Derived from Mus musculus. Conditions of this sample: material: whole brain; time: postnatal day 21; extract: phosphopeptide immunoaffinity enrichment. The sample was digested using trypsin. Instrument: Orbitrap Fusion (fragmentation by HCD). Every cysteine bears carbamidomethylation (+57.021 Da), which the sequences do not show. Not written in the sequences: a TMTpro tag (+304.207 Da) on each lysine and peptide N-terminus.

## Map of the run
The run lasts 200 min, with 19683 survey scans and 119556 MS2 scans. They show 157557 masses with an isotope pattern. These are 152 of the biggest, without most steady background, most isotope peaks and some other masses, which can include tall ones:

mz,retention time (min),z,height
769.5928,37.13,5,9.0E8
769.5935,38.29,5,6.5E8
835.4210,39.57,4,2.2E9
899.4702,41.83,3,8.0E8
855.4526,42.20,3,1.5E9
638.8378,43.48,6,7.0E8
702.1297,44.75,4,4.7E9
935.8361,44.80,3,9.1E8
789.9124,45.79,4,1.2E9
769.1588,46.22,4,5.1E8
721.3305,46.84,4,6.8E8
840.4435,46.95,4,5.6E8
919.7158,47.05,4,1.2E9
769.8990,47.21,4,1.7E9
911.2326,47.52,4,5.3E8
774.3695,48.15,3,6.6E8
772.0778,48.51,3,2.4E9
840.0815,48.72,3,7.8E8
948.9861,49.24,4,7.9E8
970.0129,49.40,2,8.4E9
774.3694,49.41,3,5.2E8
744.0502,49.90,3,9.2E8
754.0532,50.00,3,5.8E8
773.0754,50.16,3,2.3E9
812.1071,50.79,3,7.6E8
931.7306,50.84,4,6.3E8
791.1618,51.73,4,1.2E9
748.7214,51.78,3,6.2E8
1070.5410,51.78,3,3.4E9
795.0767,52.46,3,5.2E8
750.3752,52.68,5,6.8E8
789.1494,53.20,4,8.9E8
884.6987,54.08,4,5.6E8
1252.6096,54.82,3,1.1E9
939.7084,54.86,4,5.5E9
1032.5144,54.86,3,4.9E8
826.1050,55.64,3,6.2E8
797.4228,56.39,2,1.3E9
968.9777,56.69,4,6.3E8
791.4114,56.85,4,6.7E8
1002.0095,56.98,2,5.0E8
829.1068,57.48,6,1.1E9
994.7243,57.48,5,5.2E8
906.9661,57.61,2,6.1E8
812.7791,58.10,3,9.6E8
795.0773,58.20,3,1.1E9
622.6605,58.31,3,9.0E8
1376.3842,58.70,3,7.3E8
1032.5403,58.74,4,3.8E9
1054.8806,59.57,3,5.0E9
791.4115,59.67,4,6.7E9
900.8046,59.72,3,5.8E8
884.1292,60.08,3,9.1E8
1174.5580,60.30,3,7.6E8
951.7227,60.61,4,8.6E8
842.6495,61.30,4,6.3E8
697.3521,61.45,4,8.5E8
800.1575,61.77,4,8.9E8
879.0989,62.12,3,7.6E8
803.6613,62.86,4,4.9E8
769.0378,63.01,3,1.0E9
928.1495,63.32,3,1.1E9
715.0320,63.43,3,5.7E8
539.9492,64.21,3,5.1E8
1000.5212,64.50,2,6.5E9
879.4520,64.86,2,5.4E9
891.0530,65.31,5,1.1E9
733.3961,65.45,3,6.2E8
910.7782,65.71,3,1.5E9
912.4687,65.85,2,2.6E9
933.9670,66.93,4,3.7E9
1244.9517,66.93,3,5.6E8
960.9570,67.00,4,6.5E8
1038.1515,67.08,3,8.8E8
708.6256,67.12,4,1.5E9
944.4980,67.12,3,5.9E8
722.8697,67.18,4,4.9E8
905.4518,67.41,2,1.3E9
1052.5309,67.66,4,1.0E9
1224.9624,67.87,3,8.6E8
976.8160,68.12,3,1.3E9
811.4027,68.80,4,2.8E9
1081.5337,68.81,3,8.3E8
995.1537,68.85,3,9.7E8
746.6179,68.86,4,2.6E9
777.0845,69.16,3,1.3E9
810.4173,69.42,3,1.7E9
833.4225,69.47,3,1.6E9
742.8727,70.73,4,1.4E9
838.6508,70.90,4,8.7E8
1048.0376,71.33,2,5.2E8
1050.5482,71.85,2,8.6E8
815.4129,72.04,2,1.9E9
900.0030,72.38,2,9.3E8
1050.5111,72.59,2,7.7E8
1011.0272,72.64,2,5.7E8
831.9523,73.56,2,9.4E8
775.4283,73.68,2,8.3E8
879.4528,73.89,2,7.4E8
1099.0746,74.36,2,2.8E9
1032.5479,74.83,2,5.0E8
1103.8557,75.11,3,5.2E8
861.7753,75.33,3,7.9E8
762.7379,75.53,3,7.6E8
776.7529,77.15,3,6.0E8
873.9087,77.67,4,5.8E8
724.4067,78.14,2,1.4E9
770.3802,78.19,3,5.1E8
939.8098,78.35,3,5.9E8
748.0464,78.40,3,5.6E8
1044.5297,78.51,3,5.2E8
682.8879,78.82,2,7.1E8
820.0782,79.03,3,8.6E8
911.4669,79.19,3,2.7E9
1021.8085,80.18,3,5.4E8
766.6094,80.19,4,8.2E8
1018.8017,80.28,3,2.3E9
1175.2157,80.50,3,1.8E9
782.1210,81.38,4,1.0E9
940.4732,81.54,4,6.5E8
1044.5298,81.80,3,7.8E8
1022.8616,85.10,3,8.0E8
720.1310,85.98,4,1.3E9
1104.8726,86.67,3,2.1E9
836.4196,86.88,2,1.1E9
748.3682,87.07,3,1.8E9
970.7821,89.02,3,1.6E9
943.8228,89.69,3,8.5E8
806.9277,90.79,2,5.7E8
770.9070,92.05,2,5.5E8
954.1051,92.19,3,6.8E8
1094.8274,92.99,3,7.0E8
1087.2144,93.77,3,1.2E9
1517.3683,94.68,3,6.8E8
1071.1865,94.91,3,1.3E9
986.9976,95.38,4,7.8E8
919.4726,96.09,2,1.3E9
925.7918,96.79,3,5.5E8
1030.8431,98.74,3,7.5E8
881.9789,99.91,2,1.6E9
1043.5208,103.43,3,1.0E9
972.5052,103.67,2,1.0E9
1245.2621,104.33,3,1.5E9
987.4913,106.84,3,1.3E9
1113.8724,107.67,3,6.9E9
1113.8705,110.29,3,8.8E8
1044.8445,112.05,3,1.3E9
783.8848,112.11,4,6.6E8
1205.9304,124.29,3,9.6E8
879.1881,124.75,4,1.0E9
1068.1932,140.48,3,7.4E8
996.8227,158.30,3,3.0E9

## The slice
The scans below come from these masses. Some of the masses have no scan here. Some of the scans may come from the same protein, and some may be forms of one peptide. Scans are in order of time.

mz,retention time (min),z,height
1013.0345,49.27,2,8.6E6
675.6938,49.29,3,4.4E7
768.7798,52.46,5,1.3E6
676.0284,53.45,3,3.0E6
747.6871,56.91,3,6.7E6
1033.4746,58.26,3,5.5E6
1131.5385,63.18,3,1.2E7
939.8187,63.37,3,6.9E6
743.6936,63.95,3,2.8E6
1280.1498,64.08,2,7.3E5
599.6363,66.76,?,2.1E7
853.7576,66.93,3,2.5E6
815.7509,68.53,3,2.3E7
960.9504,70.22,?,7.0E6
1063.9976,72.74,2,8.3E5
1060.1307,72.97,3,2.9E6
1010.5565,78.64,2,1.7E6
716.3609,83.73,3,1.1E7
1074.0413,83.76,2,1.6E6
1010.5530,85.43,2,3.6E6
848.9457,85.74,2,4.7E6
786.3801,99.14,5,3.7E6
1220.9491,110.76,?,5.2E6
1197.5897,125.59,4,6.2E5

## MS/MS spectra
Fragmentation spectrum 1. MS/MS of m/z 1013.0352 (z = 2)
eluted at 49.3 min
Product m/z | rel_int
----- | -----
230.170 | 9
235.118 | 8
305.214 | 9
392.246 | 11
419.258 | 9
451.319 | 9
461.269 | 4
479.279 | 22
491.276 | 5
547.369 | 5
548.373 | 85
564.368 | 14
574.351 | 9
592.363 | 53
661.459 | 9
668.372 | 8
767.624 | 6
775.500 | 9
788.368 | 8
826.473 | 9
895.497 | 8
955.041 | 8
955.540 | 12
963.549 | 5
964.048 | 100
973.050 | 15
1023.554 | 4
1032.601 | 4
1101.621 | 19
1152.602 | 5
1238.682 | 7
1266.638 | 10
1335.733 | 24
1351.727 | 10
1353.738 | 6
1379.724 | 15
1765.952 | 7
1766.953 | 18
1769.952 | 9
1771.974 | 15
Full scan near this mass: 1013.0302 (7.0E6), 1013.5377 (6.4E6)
Interpretation: SSLPHS(ph)QENLPK (99%)
Source protein: Interferon regulatory factor 3 (Irf3, P70671)
Ion assignments:
235.118,int PH
305.214,intact tag
392.246,b1+
451.319,y1+
461.269,b2-H2O+
479.279,b2+
548.373,y2+
564.368,a3+
574.351,b3-H2O+
592.363,b3+
661.459,y3+
668.372,y9-H3PO4++
775.500,y4+
826.473,b5+
895.497,b6-H3PO4+
964.048,precursor-H3PO4++
1023.554,b7-H3PO4+
1032.601,y6+
1101.621,y7-H3PO4+
1152.602,b8-H3PO4+
1238.682,y8-H3PO4+
1266.638,b9-H3PO4+
1335.733,y9-H3PO4+
1379.724,b10-H3PO4+

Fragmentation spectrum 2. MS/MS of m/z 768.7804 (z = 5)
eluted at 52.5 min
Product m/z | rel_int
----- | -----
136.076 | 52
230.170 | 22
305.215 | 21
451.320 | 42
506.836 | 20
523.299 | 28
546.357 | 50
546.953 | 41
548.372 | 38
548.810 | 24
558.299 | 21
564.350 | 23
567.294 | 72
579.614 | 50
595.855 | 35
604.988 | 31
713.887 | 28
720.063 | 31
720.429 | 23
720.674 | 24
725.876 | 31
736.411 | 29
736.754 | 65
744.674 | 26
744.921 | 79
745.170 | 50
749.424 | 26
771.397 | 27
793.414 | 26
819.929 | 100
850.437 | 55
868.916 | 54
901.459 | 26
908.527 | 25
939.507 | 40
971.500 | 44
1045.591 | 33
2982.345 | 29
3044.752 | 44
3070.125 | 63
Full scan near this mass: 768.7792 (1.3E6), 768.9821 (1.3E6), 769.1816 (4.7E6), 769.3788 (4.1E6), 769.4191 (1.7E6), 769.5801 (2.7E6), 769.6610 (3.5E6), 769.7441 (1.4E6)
Interpretation: AGIPQHHPPM(ox)AQNLQYPDDS(ph)DDEKK (99%)
Source protein: Nectin-1 (Nectin1, Q9JKF6)
Ion assignments:
136.076,Y immonium
305.215,intact tag
451.320,y1+
506.836,y3++
523.299,b7++
546.357,b3+
564.350,y4++
567.294,b13+++
579.614,y9+++
604.988,b14+++
713.887,y7-H3PO4++
771.397,y8-H3PO4++
793.414,b12++
819.929,y9-H3PO4++
850.437,b13++
868.916,y9++
901.459,y10-H3PO4++
908.527,b6+
1045.591,b7+

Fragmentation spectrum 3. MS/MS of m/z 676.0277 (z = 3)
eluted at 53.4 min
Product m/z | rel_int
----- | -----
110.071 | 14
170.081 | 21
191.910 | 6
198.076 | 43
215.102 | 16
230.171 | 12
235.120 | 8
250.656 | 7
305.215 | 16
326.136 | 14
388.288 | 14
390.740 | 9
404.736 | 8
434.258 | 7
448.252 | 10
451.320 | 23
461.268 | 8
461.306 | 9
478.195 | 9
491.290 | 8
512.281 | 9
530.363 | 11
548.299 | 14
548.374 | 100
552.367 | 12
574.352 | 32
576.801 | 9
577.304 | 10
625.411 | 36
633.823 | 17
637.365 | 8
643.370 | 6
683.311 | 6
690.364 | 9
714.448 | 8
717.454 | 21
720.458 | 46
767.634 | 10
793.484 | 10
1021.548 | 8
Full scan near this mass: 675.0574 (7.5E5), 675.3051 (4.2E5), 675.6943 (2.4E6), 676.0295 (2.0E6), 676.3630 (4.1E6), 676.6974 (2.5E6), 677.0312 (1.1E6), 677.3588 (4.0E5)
Interpretation: SS(ph)LPHSQENLPK isolated at M+1 (60%) or S(ph)SLPHSQENLPK isolated at M+1 (35%)
The fragments leave the site open.
Source protein: Interferon regulatory factor 3 (Irf3, P70671)
Ion assignments (best match):
110.071,H immonium
305.215,intact tag
404.736,b5-H3PO4++
448.252,b6-H3PO4++
451.320,y1+
461.268,b2-H3PO4+
512.281,b7-H3PO4++
530.363,y2-H2O+
548.374,y2+
574.352,b3-H3PO4+
576.801,b8-H3PO4++
577.304,b8-H3PO4++ 13C
633.823,b9-H3PO4++
690.364,b10-H3PO4++

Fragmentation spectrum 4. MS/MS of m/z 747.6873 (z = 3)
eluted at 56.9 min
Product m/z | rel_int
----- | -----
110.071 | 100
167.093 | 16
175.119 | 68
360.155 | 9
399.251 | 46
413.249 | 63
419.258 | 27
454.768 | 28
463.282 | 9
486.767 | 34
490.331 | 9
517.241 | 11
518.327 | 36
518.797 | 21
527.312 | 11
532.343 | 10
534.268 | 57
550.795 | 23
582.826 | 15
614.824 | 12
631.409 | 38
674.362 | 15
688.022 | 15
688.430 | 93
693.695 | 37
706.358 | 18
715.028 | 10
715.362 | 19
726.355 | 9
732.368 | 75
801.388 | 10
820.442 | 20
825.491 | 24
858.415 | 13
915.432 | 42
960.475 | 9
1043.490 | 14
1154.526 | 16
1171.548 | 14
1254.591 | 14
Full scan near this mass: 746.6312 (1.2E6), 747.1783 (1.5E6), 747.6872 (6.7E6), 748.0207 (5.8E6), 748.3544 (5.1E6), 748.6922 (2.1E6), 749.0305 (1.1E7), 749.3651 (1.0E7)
Interpretation: NVLGHM(ox)QQGGS(ph)PTPFDR (98%)
Source protein: ATP-dependent 6-phosphofructokinase, muscle type (Pfkm, P47857)
Ion assignments:
110.071,H immonium
175.119,y1+
360.155,int PFD
413.249,b5++
419.258,b1+
486.767,b6++
490.331,a2+
517.241,y4-NH3+
518.327,b2+
534.268,y4+
550.795,b7++
614.824,b8++
631.409,b3+
688.430,b4+
706.358,b11-H3PO4++
715.028,precursor-H3PO4+++
715.362,precursor-H3PO4+++ 13C
726.355,precursor-CH4SO+++
732.368,y6+
801.388,y7-H3PO4+
825.491,b5+
858.415,y8-H3PO4+
915.432,y9-H3PO4+
1043.490,y10-H3PO4+
1171.548,y11-H3PO4+

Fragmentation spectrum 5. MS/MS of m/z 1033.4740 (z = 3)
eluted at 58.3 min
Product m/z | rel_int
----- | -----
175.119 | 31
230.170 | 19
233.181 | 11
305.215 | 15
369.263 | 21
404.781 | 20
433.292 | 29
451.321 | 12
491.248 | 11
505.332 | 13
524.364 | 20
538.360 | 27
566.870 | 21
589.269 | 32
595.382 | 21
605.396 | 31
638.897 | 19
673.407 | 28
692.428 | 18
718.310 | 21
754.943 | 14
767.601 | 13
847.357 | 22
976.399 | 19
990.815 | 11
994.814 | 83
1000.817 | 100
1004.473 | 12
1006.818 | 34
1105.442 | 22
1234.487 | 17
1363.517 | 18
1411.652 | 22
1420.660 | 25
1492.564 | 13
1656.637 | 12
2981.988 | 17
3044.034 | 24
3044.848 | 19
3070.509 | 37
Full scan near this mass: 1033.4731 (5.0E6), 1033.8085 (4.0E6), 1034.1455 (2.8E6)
Interpretation: KAGPLGGSS(ph)YEEEEEEEGGGGGER (90%)
Source protein: Nectin-1 (Nectin1, Q9JKF6)
Ion assignments:
175.119,y1+
305.215,intact tag
369.263,b1++
404.781,b2++
433.292,b3++
538.360,b5++
566.870,b6++
589.269,y7+
595.382,b7++
638.897,b8++
673.407,b9-H3PO4++
718.310,y8+
754.943,b10-H3PO4++
847.357,y9+
976.399,y10+
1000.817,precursor-H3PO4+++
1105.442,y11+
1234.487,y12+
1363.517,y13+
1492.564,y14+

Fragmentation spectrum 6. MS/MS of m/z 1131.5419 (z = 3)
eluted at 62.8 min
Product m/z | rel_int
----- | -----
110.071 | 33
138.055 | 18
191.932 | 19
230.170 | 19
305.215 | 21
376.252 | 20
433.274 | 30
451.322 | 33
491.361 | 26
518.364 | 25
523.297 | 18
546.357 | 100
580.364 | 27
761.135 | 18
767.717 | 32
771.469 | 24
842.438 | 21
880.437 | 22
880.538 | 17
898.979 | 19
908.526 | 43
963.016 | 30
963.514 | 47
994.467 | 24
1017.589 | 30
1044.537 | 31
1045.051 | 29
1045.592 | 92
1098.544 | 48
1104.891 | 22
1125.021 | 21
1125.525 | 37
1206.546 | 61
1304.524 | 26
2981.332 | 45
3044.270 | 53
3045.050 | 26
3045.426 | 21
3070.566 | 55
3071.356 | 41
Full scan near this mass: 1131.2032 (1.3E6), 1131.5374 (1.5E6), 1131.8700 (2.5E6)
Interpretation: AGIPQHHPPMAQNLQYPDDS(ph)DDEK isolated at M+1 (99%)
Source protein: Nectin-1 (Nectin1, Q9JKF6)
Ion assignments:
110.071,H immonium
305.215,intact tag
376.252,b1+
433.274,b2+
451.322,y1+
518.364,a3+
523.297,b7++
546.357,b3+
580.364,y2+
771.469,b5+
842.438,b13++
880.538,a6+
898.979,b14++
908.526,b6+
963.016,b15++
963.514,b15++ 13C
994.467,y6-H3PO4+
1017.589,a7+
1044.537,b16++
1045.592,b7+
1098.544,precursor-H3PO4+++
1125.021,y17-H3PO4++
1125.525,precursor-NH3+++
1206.546,y8-H3PO4+
1304.524,y8+

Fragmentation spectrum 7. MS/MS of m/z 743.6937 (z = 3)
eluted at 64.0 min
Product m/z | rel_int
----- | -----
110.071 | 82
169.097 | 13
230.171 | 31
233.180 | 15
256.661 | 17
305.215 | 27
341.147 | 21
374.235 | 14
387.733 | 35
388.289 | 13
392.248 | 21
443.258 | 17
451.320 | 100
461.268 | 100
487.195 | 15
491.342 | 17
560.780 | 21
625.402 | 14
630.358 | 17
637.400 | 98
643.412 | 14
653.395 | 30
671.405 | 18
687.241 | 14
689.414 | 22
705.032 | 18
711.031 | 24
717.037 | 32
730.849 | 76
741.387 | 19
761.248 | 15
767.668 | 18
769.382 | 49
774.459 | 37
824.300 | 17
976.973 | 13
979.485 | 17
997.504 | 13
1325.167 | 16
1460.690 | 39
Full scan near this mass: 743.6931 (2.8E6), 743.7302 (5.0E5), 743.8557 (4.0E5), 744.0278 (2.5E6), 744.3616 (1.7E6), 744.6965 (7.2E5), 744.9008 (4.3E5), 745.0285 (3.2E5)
Interpretation: SS(ph)PIPAGDCGEHWK (95%) or S(ph)SPIPAGDCGEHWK (5%)
The fragments leave the site open.
Source protein: Ninein (Nin, Q61043)
Ion assignments (best match):
110.071,H immonium
169.097,int PA
305.215,intact tag
341.147,int PAGD
387.733,y3++
392.248,b1+
451.320,y1+
461.268,b2-H3PO4+
560.780,y6++
637.400,y2+
671.405,b4-H3PO4+
711.031,precursor-H3PO4+++
730.849,y10++
741.387,a4+
769.382,b4+
774.459,y3+
1460.690,y10+

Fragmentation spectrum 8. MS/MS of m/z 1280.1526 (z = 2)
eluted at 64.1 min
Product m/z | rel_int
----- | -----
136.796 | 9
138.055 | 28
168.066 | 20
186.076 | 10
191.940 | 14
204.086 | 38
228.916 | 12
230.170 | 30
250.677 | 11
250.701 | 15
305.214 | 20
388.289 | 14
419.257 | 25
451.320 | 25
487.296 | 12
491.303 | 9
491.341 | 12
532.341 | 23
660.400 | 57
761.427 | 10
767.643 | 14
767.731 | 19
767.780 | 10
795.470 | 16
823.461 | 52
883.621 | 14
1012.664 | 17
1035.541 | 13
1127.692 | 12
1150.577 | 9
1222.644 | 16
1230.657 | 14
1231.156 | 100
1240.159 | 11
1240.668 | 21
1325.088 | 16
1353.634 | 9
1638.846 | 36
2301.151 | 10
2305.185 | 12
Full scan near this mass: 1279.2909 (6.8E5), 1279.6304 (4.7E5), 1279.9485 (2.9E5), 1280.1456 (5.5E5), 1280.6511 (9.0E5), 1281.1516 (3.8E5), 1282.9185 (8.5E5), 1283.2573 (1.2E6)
Interpretation: NLQYPDDS(ph)DDEKK (99%)
Source protein: Nectin-1 (Nectin1, Q9JKF6)
Ion assignments:
305.214,intact tag
419.257,b1+
451.320,y1+
532.341,b2+
660.400,b3+
795.470,a4+
823.461,b4+
883.621,y2+
1012.664,y3+
1035.541,b6+
1127.692,y4+
1150.577,b7+
1231.156,precursor-H3PO4++
1638.846,y9-H3PO4+

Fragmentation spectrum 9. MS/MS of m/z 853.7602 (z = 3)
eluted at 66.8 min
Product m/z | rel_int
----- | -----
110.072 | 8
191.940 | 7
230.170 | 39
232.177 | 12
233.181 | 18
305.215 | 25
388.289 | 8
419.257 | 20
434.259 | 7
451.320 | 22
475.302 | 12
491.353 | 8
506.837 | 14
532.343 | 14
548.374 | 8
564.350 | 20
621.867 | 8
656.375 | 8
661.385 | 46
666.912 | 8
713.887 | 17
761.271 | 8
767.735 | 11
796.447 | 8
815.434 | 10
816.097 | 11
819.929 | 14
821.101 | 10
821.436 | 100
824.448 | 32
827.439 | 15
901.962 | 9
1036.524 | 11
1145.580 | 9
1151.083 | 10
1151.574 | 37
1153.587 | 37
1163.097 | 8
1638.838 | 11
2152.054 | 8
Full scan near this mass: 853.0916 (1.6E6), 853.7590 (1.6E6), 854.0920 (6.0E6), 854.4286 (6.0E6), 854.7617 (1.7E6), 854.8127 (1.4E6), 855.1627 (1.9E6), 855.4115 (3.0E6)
Same neutral mass as scan 8, at another charge, but 3 min later. Shared peaks include scan 8's b1+, b2+ and y1+.
Interpretation: NLQYPDDS(ph)DDEKK (99%)
Source protein: Nectin-1 (Nectin1, Q9JKF6)
Ion assignments:
305.215,intact tag
419.257,b1+
451.320,y1+
506.837,y3++
532.343,b2+
564.350,y4++
621.867,y5++
656.375,y6-H3PO4++
713.887,y7-H3PO4++
819.929,y9-H3PO4++
821.101,precursor-H3PO4+++
1638.838,y9-H3PO4+

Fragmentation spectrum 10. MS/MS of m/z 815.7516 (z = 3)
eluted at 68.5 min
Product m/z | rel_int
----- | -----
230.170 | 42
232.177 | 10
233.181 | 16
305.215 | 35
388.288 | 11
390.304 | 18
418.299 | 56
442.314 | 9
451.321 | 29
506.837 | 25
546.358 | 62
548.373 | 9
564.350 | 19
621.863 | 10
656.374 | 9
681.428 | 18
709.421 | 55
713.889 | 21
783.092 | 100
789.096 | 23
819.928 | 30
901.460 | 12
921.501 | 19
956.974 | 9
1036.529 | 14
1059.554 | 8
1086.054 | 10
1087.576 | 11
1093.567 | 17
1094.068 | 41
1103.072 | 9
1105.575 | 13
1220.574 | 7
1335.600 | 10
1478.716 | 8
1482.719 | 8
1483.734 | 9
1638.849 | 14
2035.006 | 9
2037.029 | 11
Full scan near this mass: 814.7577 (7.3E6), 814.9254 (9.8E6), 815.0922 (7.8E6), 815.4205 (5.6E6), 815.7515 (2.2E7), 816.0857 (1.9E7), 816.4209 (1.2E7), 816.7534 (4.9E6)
Compared with scan 9, this peptide measures about 114.03 Da lighter. Recurring here: that scan's y1+, y3++, y4++ and y5++.
Interpretation: LQYPDDS(ph)DDEKK (99%)
Source protein: Nectin-1 (Nectin1, Q9JKF6)
Ion assignments:
305.215,intact tag
390.304,a1+
418.299,b1+
442.314,y2++
451.321,y1+
506.837,y3++
546.358,b2+
564.350,y4++
621.863,y5++
656.374,y6-H3PO4++
681.428,a3+
709.421,b3+
713.889,y7-H3PO4++
783.092,precursor-H3PO4+++
819.928,y9-H3PO4++
901.460,y10-H3PO4++
921.501,b5+
1036.529,b6+
1220.574,b8-H3PO4+
1335.600,b9-H3PO4+
1638.849,y9-H3PO4+

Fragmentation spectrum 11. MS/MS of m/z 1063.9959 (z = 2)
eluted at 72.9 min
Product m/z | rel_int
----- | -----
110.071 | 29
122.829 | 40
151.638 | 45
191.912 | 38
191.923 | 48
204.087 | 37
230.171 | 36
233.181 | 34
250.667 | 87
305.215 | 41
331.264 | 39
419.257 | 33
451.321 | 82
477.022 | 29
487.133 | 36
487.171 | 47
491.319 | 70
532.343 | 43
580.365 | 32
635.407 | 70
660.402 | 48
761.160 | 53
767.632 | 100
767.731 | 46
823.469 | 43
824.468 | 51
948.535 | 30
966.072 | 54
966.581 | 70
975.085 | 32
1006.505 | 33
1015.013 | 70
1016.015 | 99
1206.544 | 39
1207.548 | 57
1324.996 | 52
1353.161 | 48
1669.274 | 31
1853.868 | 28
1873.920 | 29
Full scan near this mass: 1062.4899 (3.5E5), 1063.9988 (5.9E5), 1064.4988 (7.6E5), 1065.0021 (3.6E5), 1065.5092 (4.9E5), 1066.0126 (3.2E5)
Compared with scan 9, this peptide measures about 432.28 Da lighter. The peaks in common include scan 9's b1+, b2+ and y1+.
Interpretation: NLQYPDDS(ph)DDEK (99%)
Source protein: Nectin-1 (Nectin1, Q9JKF6)
Ion assignments:
305.215,intact tag
419.257,b1+
451.321,y1+
532.343,b2+
580.365,y2+
660.402,b3+
823.469,b4+
1015.013,precursor-H3PO4++
1206.544,y8-H3PO4+
1207.548,y8-H3PO4+ 13C

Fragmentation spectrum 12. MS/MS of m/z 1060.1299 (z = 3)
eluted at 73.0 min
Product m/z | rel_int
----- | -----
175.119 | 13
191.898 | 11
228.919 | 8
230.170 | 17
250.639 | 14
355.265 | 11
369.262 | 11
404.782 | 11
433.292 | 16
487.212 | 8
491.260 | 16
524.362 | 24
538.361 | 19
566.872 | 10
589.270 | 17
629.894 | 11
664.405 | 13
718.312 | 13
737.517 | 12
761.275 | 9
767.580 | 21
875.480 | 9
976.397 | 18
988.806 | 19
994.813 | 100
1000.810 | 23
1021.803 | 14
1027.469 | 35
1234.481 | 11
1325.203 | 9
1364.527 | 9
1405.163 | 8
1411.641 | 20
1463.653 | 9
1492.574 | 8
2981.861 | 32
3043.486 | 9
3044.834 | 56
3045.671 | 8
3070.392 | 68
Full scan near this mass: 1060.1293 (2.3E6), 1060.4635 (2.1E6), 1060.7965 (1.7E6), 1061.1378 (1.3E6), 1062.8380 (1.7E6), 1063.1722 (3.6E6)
Relative to scan 5, this peptide measures about 79.97 Da heavier. The peaks in common include that scan's b5++, b6++, y1+, y7+, y8+, y10+, y12+ and y14+.
Interpretation: KAGPLGGS(ph)S(ph)YEEEEEEEGGGGGER (60%) or KAGPLGGS(ph)SY(ph)EEEEEEEGGGGGER (35%)
The fragments leave the site open.
Source protein: Nectin-1 (Nectin1, Q9JKF6)
Ion assignments (best match):
175.119,y1+
369.262,b1++
404.782,b2++
433.292,b3++
538.361,b5++
566.872,b6++
589.270,y7+
629.894,b8-H3PO4++
718.312,y8+
737.517,b1+
976.397,y10+
1027.469,precursor-H3PO4+++
1234.481,y12+
1492.574,y14+

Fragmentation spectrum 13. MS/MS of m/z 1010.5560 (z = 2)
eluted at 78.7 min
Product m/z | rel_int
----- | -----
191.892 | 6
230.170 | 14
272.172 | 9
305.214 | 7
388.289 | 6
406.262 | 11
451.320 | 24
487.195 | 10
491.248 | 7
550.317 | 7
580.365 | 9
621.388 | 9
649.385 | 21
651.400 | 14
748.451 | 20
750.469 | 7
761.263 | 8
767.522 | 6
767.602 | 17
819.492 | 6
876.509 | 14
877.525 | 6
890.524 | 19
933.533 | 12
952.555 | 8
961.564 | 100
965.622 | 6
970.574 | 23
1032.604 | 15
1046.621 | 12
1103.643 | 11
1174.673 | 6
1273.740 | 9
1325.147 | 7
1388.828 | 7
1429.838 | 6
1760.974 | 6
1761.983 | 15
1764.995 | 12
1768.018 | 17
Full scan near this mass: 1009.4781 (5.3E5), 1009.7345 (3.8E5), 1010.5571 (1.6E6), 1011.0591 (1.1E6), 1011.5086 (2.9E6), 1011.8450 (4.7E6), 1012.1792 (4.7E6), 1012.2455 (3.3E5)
Interpretation: TSGVVQGVAS(ph)VAEK (99%)
Source protein: Beta-synuclein (Sncb, Q91ZZ3)
Ion assignments:
305.214,intact tag
406.262,b1+
451.320,y1+
550.317,b3+
580.365,y2+
621.388,a4+
649.385,b4+
651.400,y3+
748.451,b5+
750.469,y4+
819.492,y5-H3PO4+
876.509,b6+
890.524,y6-H3PO4+
933.533,b7+
961.564,precursor-H3PO4++
1032.604,b8+
1046.621,y8-H3PO4+
1103.643,b9+
1174.673,y9-H3PO4+
1273.740,y10-H3PO4+
1429.838,y12-H3PO4+

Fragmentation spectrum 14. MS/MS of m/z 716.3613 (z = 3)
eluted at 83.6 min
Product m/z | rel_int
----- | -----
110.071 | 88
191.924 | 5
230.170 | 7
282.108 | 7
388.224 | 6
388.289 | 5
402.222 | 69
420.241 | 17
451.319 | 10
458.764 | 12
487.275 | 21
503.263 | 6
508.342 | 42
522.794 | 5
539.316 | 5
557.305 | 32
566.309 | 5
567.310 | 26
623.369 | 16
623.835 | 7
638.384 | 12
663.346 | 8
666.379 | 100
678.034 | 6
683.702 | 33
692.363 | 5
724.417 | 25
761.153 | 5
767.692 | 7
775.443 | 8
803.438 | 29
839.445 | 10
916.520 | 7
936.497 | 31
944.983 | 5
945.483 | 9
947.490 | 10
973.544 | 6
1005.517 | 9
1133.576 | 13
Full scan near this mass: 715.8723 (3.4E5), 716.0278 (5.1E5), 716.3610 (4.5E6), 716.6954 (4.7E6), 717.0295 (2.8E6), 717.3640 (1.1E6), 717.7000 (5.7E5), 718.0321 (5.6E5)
Interpretation: DFVHLGASPDT(ph)N(deam)GK (90%)
Source protein: Interferon regulatory factor 3 (Irf3, P70671)
Ion assignments:
110.071,H immonium
402.222,b4++
420.241,b1+
451.319,y1+
458.764,b5++
487.275,b6++
503.263,y7-H3PO4++
508.342,y2+
522.794,b7++
539.316,a2+
557.305,b8-H2O++
566.309,b8++
567.310,b2+
623.369,y3+
623.835,y10-H3PO4++
638.384,a3+
663.346,b10-H2O++
666.379,b3+
683.702,precursor-H3PO4+++
692.363,y11-H3PO4++
775.443,a4+
803.438,b4+
916.520,b5+
973.544,b6+
1005.517,y7-H3PO4+
1133.576,y9-H3PO4+

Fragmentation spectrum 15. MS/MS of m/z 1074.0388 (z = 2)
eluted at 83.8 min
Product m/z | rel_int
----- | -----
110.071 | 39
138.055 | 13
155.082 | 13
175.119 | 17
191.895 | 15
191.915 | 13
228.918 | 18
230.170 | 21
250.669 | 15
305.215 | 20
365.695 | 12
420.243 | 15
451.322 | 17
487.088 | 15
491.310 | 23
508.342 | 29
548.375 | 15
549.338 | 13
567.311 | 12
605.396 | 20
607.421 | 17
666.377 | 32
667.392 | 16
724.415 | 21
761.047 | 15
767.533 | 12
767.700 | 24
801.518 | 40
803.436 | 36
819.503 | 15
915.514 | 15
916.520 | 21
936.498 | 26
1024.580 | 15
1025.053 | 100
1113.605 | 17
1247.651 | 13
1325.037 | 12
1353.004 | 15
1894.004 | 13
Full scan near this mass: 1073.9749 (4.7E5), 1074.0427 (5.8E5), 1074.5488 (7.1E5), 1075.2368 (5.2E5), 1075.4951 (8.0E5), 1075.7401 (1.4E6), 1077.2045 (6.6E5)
The same neutral mass as scan 14, in a different charge state and at about the same time. A modification may sit on another residue here, which would move the fragments between the two sites. Shared peaks include that scan's b1+, b2+, b3+, b4+, b5+, y1+ and y2+.
Interpretation: DFVHLGAS(ph)PDTN(deam)GK (90%)
Source protein: Interferon regulatory factor 3 (Irf3, P70671)
Ion assignments:
110.071,H immonium
305.215,intact tag
420.243,b1+
451.322,y1+
491.310,y2-NH3+
508.342,y2+
567.311,b2+
666.377,b3+
724.415,y4+
803.436,b4+
916.520,b5+
936.498,y6+
1025.053,precursor-H3PO4++
1113.605,b8-H3PO4+

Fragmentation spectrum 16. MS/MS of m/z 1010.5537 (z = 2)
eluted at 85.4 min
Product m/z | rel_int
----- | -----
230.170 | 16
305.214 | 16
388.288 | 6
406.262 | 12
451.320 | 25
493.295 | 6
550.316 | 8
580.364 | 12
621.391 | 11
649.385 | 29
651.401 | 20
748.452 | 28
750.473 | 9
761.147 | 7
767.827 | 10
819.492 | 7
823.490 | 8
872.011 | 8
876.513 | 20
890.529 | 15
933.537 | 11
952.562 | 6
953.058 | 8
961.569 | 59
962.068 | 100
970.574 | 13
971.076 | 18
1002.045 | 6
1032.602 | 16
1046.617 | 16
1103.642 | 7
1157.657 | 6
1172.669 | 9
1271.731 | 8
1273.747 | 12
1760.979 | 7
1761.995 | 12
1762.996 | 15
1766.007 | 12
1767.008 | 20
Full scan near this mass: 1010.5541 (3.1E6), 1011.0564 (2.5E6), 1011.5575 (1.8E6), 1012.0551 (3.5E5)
Same precursor as scan 13, but 7 min later. Recurring here: scan 13's b6+, b7+, b8+, b9+, y1+, y2+, y3+ and y4+.
Interpretation: TSGVVQGVAS(ph)VAEK (99%)
Source protein: Beta-synuclein (Sncb, Q91ZZ3)
Ion assignments:
305.214,intact tag
406.262,b1+
451.320,y1+
493.295,b2+
550.316,b3+
580.364,y2+
621.391,a4+
649.385,b4+
651.401,y3+
748.452,b5+
750.473,y4+
819.492,y5-H3PO4+
876.513,b6+
890.529,y6-H3PO4+
933.537,b7+
961.569,precursor-H3PO4++
962.068,precursor-H3PO4++ 13C
1002.045,precursor-NH3++
1032.602,b8+
1046.617,y8-H3PO4+
1103.642,b9+
1172.669,b10-H3PO4+
1271.731,b11-H3PO4+
1273.747,y10-H3PO4+

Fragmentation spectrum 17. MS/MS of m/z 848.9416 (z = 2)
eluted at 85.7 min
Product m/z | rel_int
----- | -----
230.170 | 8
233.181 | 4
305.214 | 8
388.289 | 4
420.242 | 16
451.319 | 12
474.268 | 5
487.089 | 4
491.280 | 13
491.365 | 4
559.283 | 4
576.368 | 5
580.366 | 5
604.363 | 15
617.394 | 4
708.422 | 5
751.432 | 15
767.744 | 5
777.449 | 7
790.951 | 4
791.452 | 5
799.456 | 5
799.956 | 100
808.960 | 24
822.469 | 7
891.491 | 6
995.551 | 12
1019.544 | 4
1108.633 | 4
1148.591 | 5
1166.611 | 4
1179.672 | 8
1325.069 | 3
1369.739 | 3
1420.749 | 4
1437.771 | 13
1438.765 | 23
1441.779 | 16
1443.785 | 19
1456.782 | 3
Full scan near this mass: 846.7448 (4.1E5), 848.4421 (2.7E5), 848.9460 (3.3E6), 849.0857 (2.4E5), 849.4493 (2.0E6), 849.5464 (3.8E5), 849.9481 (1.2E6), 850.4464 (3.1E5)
Interpretation: DALFAS(ph)QEK (99%)
Source protein: Peroxisomal biogenesis factor 19 (Pex19, Q8VCI5)
Ion assignments:
305.214,intact tag
420.242,b1+
451.319,y1+
491.280,b2+
576.368,a3+
580.366,y2+
604.363,b3+
708.422,y3+
751.432,b4+
777.449,y4-H3PO4+
799.956,precursor-H3PO4++
822.469,b5+
891.491,b6-H3PO4+
995.551,y6-H3PO4+
1019.544,b7-H3PO4+
1108.633,y7-H3PO4+
1148.591,b8-H3PO4+
1179.672,y8-H3PO4+

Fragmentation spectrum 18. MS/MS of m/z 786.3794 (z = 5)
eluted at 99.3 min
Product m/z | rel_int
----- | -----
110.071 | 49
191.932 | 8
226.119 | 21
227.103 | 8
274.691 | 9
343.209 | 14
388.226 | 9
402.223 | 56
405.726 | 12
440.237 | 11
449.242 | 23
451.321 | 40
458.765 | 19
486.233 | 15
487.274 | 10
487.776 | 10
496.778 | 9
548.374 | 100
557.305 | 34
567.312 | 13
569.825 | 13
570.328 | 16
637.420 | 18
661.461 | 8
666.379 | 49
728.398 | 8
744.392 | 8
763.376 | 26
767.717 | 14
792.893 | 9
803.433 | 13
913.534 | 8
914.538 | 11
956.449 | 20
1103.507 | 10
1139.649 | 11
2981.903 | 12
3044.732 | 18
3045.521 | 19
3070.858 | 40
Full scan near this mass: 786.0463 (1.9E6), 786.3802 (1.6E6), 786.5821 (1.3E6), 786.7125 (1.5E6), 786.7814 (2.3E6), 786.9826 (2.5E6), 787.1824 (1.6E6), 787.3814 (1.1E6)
Interpretation: DFVHLGAS(ph)PDTNGKSS(ph)LPHS(ph)QENLPK (25%) or DFVHLGAS(ph)PDTNGKS(ph)SLPHS(ph)QENLPK (25%) or DFVHLGAS(ph)PDT(ph)NGKSSLPHS(ph)QENLPK (15%) or DFVHLGAS(ph)PDTNGKS(ph)S(ph)LPHSQENLPK (10%)
The fragments leave the site open.
Source protein: Interferon regulatory factor 3 (Irf3, P70671), if the peptide is right
Ion assignments (best match):
110.071,H immonium
274.691,y2++
402.223,b4++
451.321,y1+
458.765,b5++
487.274,b6++
487.776,b6++ 13C
548.374,y2+
557.305,b8-H3PO4++
567.312,b2+
661.461,y3+
666.379,b3+
803.433,b4+

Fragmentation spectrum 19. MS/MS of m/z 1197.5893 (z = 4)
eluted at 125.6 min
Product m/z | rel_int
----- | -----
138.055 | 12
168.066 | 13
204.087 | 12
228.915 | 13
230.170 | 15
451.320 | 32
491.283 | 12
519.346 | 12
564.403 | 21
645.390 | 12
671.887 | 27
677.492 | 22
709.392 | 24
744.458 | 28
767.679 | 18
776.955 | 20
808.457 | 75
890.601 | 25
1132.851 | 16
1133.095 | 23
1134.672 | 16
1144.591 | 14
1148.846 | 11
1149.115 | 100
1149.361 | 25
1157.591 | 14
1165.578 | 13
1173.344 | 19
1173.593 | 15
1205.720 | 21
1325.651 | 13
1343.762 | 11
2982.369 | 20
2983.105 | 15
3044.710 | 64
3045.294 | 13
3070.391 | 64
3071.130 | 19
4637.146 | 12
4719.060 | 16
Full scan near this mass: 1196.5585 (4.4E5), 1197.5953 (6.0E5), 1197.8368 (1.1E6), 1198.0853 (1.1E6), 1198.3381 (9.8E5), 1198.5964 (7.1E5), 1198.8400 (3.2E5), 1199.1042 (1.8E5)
Interpretation: M(ox)ASVVPGQFDDADS(ph)S(ph)DSENKELQPIHAEDGGVLLK (30%) or M(ox)ASVVPGQFDDADS(ph)SDS(ph)ENKELQPIHAEDGGVLLK (30%) or M(ox)ASVVPGQFDDADSS(ph)DS(ph)ENKELQPIHAEDGGVLLK (30%)
The fragments leave the site open.
Source protein: Serine/threonine-protein kinase RIO1 (Riok1, Q922Q2)
Ion assignments (best match):
451.320,y1+
564.403,y2+
645.390,b4-CH4SO+
671.887,y10++
677.492,y3+
709.392,b4+
744.458,b5-CH4SO+
776.955,y12++
808.457,b5+
890.601,y6+
1134.672,y8+
1205.720,y9+

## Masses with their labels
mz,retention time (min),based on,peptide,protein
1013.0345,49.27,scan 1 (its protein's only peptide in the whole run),SSLPHS(ph)QENLPK,Irf3 (rests on one peptide)
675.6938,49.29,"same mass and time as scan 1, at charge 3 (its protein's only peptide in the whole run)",SSLPHS(ph)QENLPK,Irf3 (rests on one peptide)
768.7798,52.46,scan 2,AGIPQHHPPM(ox)AQNLQYPDDS(ph)DDEKK,Nectin1
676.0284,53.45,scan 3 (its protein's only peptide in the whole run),SS(ph)LPHSQENLPK isolated at M+1 (site uncertain),Irf3 (rests on one peptide)
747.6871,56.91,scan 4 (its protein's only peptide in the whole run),NVLGHM(ox)QQGGS(ph)PTPFDR,Pfkm (rests on one peptide)
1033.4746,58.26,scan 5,KAGPLGGSS(ph)YEEEEEEEGGGGGER,Nectin1
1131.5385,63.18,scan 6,AGIPQHHPPMAQNLQYPDDS(ph)DDEK isolated at M+1,Nectin1
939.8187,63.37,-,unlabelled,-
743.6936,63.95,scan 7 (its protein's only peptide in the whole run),SS(ph)PIPAGDCGEHWK (site uncertain),Nin (rests on one peptide)
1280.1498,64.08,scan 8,NLQYPDDS(ph)DDEKK,Nectin1
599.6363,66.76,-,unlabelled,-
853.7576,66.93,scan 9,NLQYPDDS(ph)DDEKK,Nectin1
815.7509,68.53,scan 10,LQYPDDS(ph)DDEKK,Nectin1
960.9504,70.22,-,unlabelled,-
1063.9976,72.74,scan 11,NLQYPDDS(ph)DDEK,Nectin1
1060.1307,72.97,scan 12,KAGPLGGS(ph)S(ph)YEEEEEEEGGGGGER (site uncertain),Nectin1
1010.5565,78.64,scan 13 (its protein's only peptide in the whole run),TSGVVQGVAS(ph)VAEK,Sncb (rests on one peptide)
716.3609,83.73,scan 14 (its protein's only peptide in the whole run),DFVHLGASPDT(ph)N(deam)GK,Irf3 (rests on one peptide)
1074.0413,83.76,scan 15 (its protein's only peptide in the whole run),DFVHLGAS(ph)PDTN(deam)GK,Irf3 (rests on one peptide)
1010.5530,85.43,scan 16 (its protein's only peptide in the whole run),TSGVVQGVAS(ph)VAEK,Sncb (rests on one peptide)
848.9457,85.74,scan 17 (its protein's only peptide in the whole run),DALFAS(ph)QEK,Pex19 (rests on one peptide)
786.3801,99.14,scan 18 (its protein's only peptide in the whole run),DFVHLGAS(ph)PDTNGKSS(ph)LPHS(ph)QENLPK (only a guess),"Irf3, if the peptide is right (rests on one peptide)"
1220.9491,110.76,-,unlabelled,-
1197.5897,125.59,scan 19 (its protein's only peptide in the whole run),M(ox)ASVVPGQFDDADS(ph)S(ph)DSENKELQPIHAEDGGVLLK (site uncertain),Riok1 (rests on one peptide)

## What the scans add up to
- Scans 1, 3, 14 and 15: 2 peptides of Interferon regulatory factor 3 (Irf3, P70671). These scans cover residues 116-141 of its 419 residues. Scan 18 may belong here too.
- Scans 2, 5, 6, 8, 9, 10, 11 and 12: 6 peptides of Nectin-1 (Nectin1, Q9JKF6). These scans cover residues 402-449 of its 515 residues.